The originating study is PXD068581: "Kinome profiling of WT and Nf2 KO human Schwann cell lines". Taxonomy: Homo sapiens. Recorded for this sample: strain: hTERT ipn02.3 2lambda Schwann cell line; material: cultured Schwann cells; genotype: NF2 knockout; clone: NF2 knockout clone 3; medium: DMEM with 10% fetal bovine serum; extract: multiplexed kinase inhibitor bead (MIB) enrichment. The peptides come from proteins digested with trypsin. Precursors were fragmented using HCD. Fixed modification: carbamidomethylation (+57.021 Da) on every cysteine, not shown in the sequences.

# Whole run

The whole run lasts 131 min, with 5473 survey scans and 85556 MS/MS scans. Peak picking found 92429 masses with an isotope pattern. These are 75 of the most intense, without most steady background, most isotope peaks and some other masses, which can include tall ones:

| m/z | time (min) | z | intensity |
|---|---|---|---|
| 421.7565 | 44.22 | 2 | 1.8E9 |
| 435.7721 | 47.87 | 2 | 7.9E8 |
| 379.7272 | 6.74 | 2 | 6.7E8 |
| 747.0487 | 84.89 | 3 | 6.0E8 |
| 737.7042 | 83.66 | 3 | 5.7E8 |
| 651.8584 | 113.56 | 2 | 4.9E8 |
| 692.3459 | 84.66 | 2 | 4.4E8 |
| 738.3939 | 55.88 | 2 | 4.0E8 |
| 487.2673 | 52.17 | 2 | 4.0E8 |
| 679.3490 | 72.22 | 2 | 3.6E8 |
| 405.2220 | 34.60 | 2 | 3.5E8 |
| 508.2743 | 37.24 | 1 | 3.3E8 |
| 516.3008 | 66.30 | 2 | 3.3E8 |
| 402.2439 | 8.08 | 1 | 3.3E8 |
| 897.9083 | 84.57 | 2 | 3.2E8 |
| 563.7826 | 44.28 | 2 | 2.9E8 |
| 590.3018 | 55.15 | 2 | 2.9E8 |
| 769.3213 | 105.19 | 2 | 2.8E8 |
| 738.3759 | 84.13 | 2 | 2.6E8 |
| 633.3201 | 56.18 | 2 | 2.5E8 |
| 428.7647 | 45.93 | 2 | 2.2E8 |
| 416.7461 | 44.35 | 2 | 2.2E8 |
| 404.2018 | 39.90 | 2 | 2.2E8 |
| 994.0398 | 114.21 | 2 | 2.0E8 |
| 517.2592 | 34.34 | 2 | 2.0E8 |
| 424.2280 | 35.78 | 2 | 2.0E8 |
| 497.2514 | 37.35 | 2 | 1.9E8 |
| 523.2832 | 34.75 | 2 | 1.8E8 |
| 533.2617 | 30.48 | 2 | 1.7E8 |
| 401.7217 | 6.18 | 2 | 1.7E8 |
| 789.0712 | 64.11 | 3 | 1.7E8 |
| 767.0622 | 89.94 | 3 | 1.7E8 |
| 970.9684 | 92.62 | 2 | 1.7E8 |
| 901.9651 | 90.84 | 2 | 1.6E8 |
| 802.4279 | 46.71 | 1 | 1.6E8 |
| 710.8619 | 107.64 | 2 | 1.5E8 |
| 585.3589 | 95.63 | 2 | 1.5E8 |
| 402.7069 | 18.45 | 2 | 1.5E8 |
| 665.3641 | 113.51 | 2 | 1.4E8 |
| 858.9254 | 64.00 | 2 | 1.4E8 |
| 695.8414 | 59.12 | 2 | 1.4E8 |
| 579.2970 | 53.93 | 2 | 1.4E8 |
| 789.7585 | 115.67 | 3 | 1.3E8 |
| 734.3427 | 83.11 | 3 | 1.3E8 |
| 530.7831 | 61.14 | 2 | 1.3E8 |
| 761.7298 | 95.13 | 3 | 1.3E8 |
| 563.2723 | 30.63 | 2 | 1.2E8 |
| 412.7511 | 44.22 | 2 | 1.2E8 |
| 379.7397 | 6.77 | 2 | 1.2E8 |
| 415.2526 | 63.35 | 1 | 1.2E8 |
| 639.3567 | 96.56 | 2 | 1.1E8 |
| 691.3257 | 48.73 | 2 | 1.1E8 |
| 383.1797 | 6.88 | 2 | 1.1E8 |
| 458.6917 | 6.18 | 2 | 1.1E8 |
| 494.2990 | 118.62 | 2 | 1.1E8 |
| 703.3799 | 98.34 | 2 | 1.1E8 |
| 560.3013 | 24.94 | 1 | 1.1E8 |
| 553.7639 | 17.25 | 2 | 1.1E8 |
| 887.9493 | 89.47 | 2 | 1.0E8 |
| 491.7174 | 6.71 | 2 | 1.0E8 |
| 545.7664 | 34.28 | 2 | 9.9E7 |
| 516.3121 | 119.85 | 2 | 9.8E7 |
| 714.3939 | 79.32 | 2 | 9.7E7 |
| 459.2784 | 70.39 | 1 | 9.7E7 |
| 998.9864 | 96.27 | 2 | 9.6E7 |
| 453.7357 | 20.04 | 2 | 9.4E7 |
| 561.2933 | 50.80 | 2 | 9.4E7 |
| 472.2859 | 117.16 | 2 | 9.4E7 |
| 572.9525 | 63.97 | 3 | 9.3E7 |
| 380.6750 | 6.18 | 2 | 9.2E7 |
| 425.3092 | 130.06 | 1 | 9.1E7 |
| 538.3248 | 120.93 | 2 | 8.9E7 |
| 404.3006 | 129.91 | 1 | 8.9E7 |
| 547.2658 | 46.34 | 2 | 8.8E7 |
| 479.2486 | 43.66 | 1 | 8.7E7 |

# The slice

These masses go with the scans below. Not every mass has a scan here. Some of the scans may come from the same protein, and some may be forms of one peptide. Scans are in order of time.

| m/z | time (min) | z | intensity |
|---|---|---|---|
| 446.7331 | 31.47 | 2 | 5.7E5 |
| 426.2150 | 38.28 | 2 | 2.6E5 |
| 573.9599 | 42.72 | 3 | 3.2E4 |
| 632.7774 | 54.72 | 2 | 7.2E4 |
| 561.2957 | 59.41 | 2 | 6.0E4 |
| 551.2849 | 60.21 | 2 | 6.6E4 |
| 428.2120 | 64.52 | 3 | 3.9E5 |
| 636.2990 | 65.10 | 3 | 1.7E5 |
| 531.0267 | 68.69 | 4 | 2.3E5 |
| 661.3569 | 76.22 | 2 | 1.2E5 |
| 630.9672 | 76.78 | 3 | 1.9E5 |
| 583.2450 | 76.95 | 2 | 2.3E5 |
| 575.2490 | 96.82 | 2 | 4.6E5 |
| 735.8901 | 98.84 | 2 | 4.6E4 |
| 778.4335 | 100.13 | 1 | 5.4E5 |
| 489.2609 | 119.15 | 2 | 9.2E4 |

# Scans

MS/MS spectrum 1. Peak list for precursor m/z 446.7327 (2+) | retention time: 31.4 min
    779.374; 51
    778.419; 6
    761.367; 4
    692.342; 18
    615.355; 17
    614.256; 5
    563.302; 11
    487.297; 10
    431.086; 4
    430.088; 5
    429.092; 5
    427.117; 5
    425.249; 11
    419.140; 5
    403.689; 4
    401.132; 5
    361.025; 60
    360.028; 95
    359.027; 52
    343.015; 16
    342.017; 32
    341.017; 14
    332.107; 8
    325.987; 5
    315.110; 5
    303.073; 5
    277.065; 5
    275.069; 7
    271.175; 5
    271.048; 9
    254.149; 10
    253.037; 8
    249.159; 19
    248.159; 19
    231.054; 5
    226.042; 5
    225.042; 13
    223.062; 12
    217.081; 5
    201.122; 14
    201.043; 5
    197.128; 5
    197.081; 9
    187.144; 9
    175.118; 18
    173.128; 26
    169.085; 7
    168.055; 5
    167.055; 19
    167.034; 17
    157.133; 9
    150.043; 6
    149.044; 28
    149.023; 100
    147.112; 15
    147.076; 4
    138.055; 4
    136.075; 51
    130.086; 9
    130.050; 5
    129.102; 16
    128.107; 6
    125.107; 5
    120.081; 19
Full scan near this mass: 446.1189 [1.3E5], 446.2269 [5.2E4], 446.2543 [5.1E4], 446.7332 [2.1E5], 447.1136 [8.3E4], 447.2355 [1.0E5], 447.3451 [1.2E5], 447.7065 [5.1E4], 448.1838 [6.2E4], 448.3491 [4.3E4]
Best hit: LSEDSLTK 0.99
Assigned peaks: 129.102: y1-H2O; 130.086: y1-NH3; 147.112: y1; 173.128: a2; 201.122: b2; 248.159: y2; 563.302: y5; 692.342: y6; 761.367: y7-H2O; 779.374: y7

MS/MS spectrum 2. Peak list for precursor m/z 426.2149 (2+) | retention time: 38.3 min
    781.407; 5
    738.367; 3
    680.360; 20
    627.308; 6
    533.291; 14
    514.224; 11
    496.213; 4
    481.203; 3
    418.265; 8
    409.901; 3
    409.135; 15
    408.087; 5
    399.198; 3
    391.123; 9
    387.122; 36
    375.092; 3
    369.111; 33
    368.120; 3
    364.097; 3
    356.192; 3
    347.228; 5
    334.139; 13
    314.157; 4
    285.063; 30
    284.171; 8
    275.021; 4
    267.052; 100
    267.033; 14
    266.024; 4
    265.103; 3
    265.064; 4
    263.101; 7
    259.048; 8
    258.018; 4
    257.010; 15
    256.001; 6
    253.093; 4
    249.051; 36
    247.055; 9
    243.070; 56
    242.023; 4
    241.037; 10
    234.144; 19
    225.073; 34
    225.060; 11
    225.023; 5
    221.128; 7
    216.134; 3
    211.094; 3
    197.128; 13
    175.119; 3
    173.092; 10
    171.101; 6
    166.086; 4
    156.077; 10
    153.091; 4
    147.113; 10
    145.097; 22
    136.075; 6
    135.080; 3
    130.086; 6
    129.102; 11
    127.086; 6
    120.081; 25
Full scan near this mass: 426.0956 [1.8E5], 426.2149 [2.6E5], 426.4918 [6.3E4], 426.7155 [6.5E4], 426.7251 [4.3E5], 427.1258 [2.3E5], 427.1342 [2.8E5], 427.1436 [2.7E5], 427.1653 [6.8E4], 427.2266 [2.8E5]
Best hit: (-17.03)-QLLDDHK 0.90
Assigned peaks: 129.102: y1-H2O; 130.086: y1-NH3; 147.113: y1; 197.128: a2; 284.171: y2; 314.157: y5^2; 399.198: y3; 496.213: y4-H2O; 514.224: y4; 627.308: y5
Probably mixed in: ATFDAISK/2 at m/z 426.72, with 173.092: b2; 234.144: y2; 347.228: y3; 418.265: y4; 533.291: y5; 680.360: y6; 781.407: y7

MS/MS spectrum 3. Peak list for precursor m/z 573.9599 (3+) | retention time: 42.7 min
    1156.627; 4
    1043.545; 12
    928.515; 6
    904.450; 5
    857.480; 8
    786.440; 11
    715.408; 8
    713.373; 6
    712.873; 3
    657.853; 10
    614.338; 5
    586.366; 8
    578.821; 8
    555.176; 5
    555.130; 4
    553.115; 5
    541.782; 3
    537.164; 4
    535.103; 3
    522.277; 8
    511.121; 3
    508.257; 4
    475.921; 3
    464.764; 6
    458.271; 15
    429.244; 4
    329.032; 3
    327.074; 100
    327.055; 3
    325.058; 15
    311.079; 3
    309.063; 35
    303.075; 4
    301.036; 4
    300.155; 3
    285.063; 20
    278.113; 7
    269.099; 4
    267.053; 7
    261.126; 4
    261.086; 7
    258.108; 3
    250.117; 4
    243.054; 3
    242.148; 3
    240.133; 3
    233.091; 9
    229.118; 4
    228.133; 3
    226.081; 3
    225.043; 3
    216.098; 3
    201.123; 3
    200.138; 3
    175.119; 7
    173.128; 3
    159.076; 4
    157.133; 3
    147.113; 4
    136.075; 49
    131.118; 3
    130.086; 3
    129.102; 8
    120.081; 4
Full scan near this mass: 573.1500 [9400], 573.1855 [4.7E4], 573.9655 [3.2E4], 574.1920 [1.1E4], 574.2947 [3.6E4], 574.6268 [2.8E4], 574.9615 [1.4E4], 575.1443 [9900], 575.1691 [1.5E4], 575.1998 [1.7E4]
Best hit: YNQSAIDAAAEKPSVR 0.99
Assigned peaks: 136.075: imm. Y; 175.119: y1; 250.117: a2; 258.108: internal DAA; 261.086: b2-NH3; 278.113: b2; 300.155: internal AID; 429.244: y8^2; 458.271: y4; 464.764: y9^2; 522.277: y10^2; 578.821: y11^2; 586.366: y5; 614.338: y12^2; 657.853: y13^2; 712.873: y14-H2O^2; 713.373: y14-NH3^2; 715.408: y6; 786.440: y7; 857.480: y8; 928.515: y9; 1043.545: y10; 1156.627: y11

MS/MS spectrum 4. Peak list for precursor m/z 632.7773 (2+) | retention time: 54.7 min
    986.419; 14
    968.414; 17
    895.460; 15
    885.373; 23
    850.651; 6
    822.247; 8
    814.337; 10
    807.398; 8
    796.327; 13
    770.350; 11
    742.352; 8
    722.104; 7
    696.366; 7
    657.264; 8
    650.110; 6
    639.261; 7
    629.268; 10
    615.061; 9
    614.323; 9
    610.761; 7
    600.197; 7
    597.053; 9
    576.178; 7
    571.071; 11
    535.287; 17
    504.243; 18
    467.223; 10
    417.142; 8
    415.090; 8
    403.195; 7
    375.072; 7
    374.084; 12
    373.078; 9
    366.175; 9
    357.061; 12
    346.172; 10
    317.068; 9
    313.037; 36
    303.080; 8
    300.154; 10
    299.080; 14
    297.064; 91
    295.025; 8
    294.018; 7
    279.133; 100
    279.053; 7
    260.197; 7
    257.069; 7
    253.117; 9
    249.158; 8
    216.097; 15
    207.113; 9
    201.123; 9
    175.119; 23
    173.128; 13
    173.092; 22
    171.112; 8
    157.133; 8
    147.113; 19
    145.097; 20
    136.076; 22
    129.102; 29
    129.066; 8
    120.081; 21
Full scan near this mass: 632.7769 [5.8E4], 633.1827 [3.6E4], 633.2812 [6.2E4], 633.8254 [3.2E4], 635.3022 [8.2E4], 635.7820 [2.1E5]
Best hit: ATMESHLDTPY 0.99
Assigned peaks: 136.076: imm. Y; 145.097: a2; 173.092: b2; 279.133: y2; 366.175: internal HLD; 467.223: internal ESHL; 629.268: a6; 639.261: b6-H2O; 657.264: b6; 742.352: a7; 770.350: b7; 885.373: b8; 968.414: b9-H2O; 986.419: b9

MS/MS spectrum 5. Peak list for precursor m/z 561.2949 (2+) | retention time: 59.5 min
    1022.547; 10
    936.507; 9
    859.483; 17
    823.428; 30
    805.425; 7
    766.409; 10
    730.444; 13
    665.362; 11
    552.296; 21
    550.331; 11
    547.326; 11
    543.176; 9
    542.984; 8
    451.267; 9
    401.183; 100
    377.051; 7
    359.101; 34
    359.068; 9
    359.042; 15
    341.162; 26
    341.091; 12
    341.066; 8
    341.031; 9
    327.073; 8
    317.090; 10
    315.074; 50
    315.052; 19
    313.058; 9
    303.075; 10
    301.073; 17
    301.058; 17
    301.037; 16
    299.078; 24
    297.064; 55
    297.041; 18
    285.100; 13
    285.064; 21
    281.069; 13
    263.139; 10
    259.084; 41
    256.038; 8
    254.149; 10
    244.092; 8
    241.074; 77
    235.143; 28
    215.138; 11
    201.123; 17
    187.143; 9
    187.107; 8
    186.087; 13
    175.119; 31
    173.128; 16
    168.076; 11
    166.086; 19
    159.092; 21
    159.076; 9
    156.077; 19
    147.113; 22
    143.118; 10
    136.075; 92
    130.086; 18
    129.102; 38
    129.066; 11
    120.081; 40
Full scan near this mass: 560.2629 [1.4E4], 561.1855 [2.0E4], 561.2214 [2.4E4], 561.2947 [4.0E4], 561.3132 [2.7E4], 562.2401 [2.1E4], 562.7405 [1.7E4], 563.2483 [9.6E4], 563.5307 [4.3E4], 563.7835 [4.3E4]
Best hit: QGIGTDVYLR 0.90
Assigned peaks: 136.075: imm. Y; 168.076: b2-H2O; 175.119: y1; 186.087: b2; 451.267: y3; 550.331: y4; 552.296: precursor-H2O^2; 665.362: y5; 766.409: y6; 805.425: y7-H2O; 823.428: y7; 936.507: y8

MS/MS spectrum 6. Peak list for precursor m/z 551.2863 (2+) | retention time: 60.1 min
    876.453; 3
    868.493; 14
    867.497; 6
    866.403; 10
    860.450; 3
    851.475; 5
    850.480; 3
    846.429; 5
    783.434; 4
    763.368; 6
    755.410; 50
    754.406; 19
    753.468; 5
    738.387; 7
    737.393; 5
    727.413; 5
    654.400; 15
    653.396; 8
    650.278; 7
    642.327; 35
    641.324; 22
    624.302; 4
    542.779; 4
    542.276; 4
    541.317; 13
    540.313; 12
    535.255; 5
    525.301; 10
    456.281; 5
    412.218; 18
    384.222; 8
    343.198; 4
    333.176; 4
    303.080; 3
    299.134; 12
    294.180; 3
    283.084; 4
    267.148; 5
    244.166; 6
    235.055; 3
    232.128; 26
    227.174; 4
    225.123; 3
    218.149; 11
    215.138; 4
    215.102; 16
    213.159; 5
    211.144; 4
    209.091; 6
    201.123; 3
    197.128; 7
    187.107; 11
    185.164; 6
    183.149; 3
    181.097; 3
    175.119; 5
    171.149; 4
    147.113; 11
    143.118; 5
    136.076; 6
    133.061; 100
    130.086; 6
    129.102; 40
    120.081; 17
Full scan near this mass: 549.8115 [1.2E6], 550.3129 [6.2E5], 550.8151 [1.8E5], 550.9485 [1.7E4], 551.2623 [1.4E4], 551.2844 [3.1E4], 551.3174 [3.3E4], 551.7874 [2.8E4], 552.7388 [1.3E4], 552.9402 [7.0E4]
Best hit: QPILDAMDAK 0.90
Assigned peaks: 129.102: y1-H2O; 130.086: y1-NH3; 147.113: y1; 201.123: y2-NH3; 209.091: b2-NH3; 218.149: y2; 333.176: y3; 535.255: y5; 542.276: precursor-H2O^2; 542.779: precursor-H2O^2 isotope; 650.278: y6; 763.368: y7; 866.403: b8-H2O; 876.453: y8

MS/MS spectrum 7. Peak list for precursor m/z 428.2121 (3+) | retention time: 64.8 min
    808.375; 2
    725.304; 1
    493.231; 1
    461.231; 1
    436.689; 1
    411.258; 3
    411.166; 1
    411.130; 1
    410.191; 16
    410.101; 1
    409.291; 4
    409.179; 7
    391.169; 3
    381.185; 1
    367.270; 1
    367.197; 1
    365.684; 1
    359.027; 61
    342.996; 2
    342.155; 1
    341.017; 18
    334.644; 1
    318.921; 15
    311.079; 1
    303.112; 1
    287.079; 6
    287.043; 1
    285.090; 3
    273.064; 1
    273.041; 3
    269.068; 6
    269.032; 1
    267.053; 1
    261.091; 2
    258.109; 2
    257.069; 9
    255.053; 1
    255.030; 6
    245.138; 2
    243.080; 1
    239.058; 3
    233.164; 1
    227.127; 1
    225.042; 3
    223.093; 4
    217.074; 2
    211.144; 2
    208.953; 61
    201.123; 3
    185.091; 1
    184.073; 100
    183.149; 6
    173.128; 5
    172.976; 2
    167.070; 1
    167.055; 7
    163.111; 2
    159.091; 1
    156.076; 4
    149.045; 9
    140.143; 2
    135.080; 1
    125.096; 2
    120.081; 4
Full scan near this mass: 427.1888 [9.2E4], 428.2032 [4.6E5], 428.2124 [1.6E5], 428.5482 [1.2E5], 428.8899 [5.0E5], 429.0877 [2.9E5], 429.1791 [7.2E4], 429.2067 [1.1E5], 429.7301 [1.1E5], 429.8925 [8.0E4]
Best hit: ISPLFGHLDM(+15.99)H 0.85
Assigned peaks: 120.081: imm. F; 156.076: y1; 173.128: a2; 201.123: b2; 303.112: y2; 334.644: y5^2; 411.258: b4; 436.689: y7^2; 461.231: y8-CH4SO^2; 493.231: y8^2; 725.304: y6; 808.375: y7-CH4SO

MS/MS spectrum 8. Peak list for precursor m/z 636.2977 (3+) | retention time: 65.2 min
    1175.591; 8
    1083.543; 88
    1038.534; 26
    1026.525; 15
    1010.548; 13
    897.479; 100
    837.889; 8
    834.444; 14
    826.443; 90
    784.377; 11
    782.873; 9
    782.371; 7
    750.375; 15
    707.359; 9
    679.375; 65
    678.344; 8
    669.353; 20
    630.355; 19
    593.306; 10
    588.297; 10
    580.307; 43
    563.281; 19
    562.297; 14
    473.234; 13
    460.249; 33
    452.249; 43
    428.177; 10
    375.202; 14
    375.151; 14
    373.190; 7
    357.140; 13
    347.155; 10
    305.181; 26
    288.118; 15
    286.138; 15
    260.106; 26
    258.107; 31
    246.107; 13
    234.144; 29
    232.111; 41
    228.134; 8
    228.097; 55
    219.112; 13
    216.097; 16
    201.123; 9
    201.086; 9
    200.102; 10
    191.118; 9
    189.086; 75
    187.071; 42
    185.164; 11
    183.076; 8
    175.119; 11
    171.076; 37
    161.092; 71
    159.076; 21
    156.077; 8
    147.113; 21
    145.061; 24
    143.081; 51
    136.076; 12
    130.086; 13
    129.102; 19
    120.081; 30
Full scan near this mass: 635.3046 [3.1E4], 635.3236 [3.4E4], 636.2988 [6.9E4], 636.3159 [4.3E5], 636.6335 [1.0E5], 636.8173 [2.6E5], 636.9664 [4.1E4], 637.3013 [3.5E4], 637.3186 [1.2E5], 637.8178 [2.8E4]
Best hit: SGAQSGPM(+15.99)HGFGFGLPTSR 0.90
Assigned peaks: 120.081: imm. F; 145.061: b2; 175.119: y1; 216.097: b3; 460.249: y4; 588.297: y11^2; 630.355: y6; 750.375: y15-CH4SO^2; 782.371: y15^2; 782.873: y15^2 isotope; 834.444: y8; 837.889: y16-NH3^2; 1038.534: y10; 1175.591: y11

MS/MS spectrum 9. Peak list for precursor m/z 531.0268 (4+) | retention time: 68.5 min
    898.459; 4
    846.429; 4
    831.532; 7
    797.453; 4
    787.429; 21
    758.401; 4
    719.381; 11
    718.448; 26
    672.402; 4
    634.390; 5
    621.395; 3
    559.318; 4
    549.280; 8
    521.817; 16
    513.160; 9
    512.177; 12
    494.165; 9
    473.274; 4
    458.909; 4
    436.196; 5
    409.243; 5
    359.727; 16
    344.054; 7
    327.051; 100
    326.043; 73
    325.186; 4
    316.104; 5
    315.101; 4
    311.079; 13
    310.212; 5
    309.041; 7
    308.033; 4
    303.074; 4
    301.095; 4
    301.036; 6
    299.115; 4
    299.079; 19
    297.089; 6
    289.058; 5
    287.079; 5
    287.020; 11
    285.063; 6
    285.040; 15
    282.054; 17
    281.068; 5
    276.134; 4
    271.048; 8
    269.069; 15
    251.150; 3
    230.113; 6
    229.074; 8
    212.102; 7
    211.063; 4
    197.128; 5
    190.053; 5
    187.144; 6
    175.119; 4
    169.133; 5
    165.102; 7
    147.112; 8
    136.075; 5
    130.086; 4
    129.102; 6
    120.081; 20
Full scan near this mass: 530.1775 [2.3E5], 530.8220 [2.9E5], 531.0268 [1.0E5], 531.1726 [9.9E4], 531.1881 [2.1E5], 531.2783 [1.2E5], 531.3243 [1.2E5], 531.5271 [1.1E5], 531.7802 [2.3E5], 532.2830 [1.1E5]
Best hit: HLALHEDKPDFVGIICTR 0.60
Assigned peaks: 120.081: imm. F; 175.119: y1; 251.150: b2; 436.196: y3; 549.280: y4; 719.381: y6

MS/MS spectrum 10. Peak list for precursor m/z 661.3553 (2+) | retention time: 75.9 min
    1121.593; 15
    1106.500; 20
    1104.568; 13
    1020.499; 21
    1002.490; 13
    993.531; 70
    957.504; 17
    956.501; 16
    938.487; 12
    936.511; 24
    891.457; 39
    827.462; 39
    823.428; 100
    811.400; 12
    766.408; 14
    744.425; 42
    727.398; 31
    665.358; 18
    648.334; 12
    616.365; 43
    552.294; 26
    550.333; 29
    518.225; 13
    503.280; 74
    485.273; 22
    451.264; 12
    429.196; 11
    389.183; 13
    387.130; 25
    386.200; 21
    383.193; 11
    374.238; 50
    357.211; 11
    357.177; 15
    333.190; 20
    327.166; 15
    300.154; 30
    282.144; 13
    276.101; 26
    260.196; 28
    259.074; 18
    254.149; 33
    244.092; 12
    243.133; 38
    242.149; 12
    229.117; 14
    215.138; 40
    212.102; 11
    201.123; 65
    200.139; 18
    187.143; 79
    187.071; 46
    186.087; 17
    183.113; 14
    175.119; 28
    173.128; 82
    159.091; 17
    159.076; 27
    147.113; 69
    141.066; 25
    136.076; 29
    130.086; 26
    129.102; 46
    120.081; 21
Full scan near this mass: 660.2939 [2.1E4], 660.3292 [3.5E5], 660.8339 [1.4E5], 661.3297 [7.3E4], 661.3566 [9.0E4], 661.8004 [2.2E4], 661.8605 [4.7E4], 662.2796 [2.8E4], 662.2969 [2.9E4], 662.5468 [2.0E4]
Against scan 5, the neutral mass is about 200.12 Da heavier. The peaks in common include scan 5's y1, y3, y4, y5, y6, y7 and y8. Moved by the same mass: scan 5's b2 to 386.200 (b4 here).
Best hit: SLQGIGTDVYLR 0.99
Assigned peaks: 136.076: imm. Y; 173.128: a2; 175.119: y1; 183.113: b2-H2O; 201.123: b2; 386.200: b4; 451.264: y3; 550.333: y4; 552.294: y10-H2O^2; 648.334: y5-NH3; 665.358: y5; 766.408: y6; 823.428: y7; 936.511: y8; 993.531: y9; 1104.568: y10-NH3; 1121.593: y10

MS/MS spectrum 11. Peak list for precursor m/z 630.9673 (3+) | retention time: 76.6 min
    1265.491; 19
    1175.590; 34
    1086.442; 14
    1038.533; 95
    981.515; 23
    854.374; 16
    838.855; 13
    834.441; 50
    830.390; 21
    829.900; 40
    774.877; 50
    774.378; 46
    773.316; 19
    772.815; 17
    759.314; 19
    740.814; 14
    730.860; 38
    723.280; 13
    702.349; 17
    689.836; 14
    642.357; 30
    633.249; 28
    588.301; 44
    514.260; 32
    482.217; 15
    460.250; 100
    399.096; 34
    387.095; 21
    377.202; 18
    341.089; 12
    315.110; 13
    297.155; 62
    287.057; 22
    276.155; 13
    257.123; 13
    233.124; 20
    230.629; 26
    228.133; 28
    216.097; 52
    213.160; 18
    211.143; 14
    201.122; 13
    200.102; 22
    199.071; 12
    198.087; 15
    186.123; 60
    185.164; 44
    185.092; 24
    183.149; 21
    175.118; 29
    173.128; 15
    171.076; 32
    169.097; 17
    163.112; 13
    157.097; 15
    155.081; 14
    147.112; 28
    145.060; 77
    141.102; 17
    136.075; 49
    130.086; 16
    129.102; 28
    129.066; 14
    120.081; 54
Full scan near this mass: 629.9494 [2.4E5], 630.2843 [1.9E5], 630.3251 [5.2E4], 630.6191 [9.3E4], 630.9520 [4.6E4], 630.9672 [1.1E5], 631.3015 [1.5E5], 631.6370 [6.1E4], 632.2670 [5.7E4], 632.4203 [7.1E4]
Relative to scan 8, the neutral mass is about 15.99 Da lighter. Recurring here: that scan's b2, b3, y1, y4, y8, y10, y11 and y11^2. Moved by the same mass, divided by the ion's charge: that scan's y15^2 to 774.378.
Best hit: SGAQSGPMHGFGFGLPTSR 0.99
Assigned peaks: 120.081: imm. F; 129.066: internal GA; 145.060: b2; 155.081: internal GP; 175.118: y1; 183.149: internal LP-CO; 198.087: b3-H2O; 200.102: internal AQ; 211.143: internal LP; 216.097: b3; 230.629: y4^2; 257.123: internal GAQ; 460.250: y4; 588.301: y11^2; 702.349: y13^2; 730.860: y14^2; 774.378: y15^2; 774.877: y15^2 isotope; 834.441: y8; 981.515: y9; 1038.533: y10; 1175.590: y11

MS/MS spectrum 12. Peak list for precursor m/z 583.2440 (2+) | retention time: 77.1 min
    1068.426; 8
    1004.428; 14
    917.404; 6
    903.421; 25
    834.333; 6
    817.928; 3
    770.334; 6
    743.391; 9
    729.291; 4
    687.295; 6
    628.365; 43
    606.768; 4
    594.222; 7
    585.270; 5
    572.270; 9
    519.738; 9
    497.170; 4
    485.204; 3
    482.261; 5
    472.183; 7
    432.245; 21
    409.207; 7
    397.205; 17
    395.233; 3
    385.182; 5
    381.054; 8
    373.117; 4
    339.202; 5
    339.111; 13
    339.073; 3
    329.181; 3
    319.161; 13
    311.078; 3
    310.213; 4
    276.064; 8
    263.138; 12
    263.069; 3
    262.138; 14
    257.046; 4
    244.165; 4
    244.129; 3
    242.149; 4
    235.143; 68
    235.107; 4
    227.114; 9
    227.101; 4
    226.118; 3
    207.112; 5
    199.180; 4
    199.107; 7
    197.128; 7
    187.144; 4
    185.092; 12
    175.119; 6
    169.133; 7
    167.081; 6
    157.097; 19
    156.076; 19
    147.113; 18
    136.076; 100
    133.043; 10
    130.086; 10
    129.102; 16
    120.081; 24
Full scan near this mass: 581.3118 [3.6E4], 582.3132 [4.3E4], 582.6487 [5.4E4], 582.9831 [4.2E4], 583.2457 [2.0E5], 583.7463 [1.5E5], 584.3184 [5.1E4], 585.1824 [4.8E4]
Best hit: PSFM(+15.99)DYFDK 0.99
Assigned peaks: 120.081: imm. F; 129.102: y1-H2O; 130.086: y1-NH3; 136.076: imm. Y; 147.113: y1; 157.097: a2; 167.081: b2-H2O; 185.092: b2; 244.129: y2-H2O; 262.138: y2; 409.207: y3; 497.170: internal SFM(+15.99)D; 572.270: y4; 594.222: b5; 687.295: y5; 770.334: y6-CH4SO; 834.333: y6; 917.404: y7-CH4SO; 1004.428: y8-CH4SO; 1068.426: y8

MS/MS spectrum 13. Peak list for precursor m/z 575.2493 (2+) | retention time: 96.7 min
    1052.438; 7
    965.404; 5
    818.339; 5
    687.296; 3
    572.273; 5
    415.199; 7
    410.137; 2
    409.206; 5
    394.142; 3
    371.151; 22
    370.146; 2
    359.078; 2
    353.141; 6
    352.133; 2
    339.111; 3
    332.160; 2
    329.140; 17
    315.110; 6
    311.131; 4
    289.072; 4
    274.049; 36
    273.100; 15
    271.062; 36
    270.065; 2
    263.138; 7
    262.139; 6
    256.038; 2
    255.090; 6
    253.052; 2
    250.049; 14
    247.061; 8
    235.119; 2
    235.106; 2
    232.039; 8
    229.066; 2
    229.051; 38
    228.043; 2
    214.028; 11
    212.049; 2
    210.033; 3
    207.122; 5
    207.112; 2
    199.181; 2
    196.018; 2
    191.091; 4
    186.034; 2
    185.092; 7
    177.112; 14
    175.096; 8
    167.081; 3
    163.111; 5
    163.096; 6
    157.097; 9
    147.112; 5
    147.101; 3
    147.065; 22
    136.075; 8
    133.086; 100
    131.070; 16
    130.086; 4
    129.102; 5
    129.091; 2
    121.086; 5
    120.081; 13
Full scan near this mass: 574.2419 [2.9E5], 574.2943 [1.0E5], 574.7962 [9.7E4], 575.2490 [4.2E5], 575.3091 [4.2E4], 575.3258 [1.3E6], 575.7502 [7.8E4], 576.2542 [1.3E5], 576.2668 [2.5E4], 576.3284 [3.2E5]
Relative to scan 12, the neutral mass is about 15.99 Da lighter. The peaks in common include scan 12's b2, y1, y2, y3, y4 and y5. Shifted by that mass: that scan's y6 to 818.339, y8 to 1052.438.
Best hit: PSFMDYFDK 0.99
Assigned peaks: 120.081: imm. F; 129.102: y1-H2O; 130.086: y1-NH3; 136.075: imm. Y; 147.112: y1; 157.097: a2; 167.081: b2-H2O; 185.092: b2; 262.139: y2; 332.160: b3; 409.206: y3; 572.273: y4; 687.296: y5; 818.339: y6; 965.404: y7; 1052.438: y8

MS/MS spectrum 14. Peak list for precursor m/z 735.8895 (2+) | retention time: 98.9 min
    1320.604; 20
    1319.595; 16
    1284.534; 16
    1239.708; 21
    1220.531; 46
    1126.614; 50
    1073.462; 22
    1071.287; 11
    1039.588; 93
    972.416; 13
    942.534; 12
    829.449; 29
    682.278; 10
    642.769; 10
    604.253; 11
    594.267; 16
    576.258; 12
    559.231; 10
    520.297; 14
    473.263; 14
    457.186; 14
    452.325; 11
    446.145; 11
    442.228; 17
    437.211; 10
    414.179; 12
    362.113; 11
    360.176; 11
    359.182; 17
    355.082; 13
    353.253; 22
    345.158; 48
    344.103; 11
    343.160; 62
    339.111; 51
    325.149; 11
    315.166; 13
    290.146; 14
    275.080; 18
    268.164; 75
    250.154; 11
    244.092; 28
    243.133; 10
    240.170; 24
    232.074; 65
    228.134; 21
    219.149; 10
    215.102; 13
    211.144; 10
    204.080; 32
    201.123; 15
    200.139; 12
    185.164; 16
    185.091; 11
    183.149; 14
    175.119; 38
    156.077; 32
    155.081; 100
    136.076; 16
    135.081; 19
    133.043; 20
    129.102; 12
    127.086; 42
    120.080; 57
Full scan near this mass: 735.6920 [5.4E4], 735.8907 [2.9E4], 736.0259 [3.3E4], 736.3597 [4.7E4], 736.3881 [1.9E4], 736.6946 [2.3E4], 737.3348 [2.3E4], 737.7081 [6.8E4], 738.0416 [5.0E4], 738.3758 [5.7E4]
Best hit: CALSPLGQLLQDR 0.99
Assigned peaks: 133.043: a1; 175.119: y1; 204.080: a2; 232.074: b2; 268.164: internal PLG; 290.146: y2; 345.158: b3; 414.179: b4-H2O; 520.297: y9^2; 829.449: y7; 942.534: y8; 1039.588: y9; 1126.614: y10; 1239.708: y11

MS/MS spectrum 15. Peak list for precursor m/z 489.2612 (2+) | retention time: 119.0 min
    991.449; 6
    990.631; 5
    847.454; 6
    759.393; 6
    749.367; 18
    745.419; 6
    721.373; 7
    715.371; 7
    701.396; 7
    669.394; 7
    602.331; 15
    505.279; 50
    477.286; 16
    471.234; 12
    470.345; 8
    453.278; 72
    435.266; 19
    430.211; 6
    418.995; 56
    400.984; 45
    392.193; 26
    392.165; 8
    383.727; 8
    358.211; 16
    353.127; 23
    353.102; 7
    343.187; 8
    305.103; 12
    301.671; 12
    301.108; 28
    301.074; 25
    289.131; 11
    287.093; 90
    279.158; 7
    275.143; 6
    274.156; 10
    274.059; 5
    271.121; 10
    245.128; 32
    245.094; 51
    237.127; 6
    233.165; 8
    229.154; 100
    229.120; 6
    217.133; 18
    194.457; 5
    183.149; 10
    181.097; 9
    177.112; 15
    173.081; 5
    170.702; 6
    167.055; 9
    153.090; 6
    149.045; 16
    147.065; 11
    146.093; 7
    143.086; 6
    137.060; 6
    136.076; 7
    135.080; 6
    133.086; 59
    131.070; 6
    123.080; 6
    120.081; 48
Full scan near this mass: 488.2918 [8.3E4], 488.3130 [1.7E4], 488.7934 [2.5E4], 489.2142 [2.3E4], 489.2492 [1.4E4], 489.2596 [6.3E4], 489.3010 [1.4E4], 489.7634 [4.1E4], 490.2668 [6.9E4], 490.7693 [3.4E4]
Best hit: FPFIPM(+15.99)PL 0.98
Assigned peaks: 120.081: imm. F; 217.133: a2; 229.154: y2; 245.128: b2; 358.211: internal PFI; 392.193: b3; 477.286: a4; 505.279: b4; 602.331: b5; 669.394: y6-CH4SO; 721.373: a6; 749.367: b6

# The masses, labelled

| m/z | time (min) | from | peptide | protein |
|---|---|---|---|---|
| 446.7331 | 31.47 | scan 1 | LSEDSLTK | STK3 |
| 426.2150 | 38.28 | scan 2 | (-17.03)-QLLDDHK | BCKDK |
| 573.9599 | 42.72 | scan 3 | YNQSAIDAAAEKPSVR | BCKDK |
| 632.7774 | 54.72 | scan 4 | ATMESHLDTPY | BCKDK |
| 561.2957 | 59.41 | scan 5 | QGIGTDVYLR | BCKDK |
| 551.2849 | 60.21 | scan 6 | QPILDAMDAK | STK3 |
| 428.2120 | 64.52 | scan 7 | ISPLFGHLDM(+15.99)H | BCKDK |
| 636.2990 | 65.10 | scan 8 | SGAQSGPM(+15.99)HGFGFGLPTSR | BCKDK |
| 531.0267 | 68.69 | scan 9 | HLALHEDKPDFVGIICTR (uncertain) | BCKDK, if the peptide is right |
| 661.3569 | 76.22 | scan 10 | SLQGIGTDVYLR | BCKDK |
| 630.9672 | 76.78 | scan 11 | SGAQSGPMHGFGFGLPTSR | BCKDK |
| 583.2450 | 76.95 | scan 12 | PSFM(+15.99)DYFDK | STK3 |
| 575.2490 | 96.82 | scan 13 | PSFMDYFDK | STK3 |
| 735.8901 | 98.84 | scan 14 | CALSPLGQLLQDR | SLC16A3 |
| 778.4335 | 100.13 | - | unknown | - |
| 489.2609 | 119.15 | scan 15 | FPFIPM(+15.99)PL | BCKDK |

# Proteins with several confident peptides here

- Scans 1, 6, 12 and 13: 3 peptides of Serine/threonine-protein kinase 3 (STK3, Q13188). These scans cover residues 14-21, 391-399 and 475-484 of its 491 residues.
- Scans 2, 3, 4, 5, 7, 8, 10, 11 and 15: 8 peptides of Branched-chain alpha-ketoacid dehydrogenase kinase (BCKDK, O14874). These scans cover residues 54-69, 157-163, 262-269, 283-293, 345-374 and 388-399 of its 412 residues. Scan 9 may belong here too.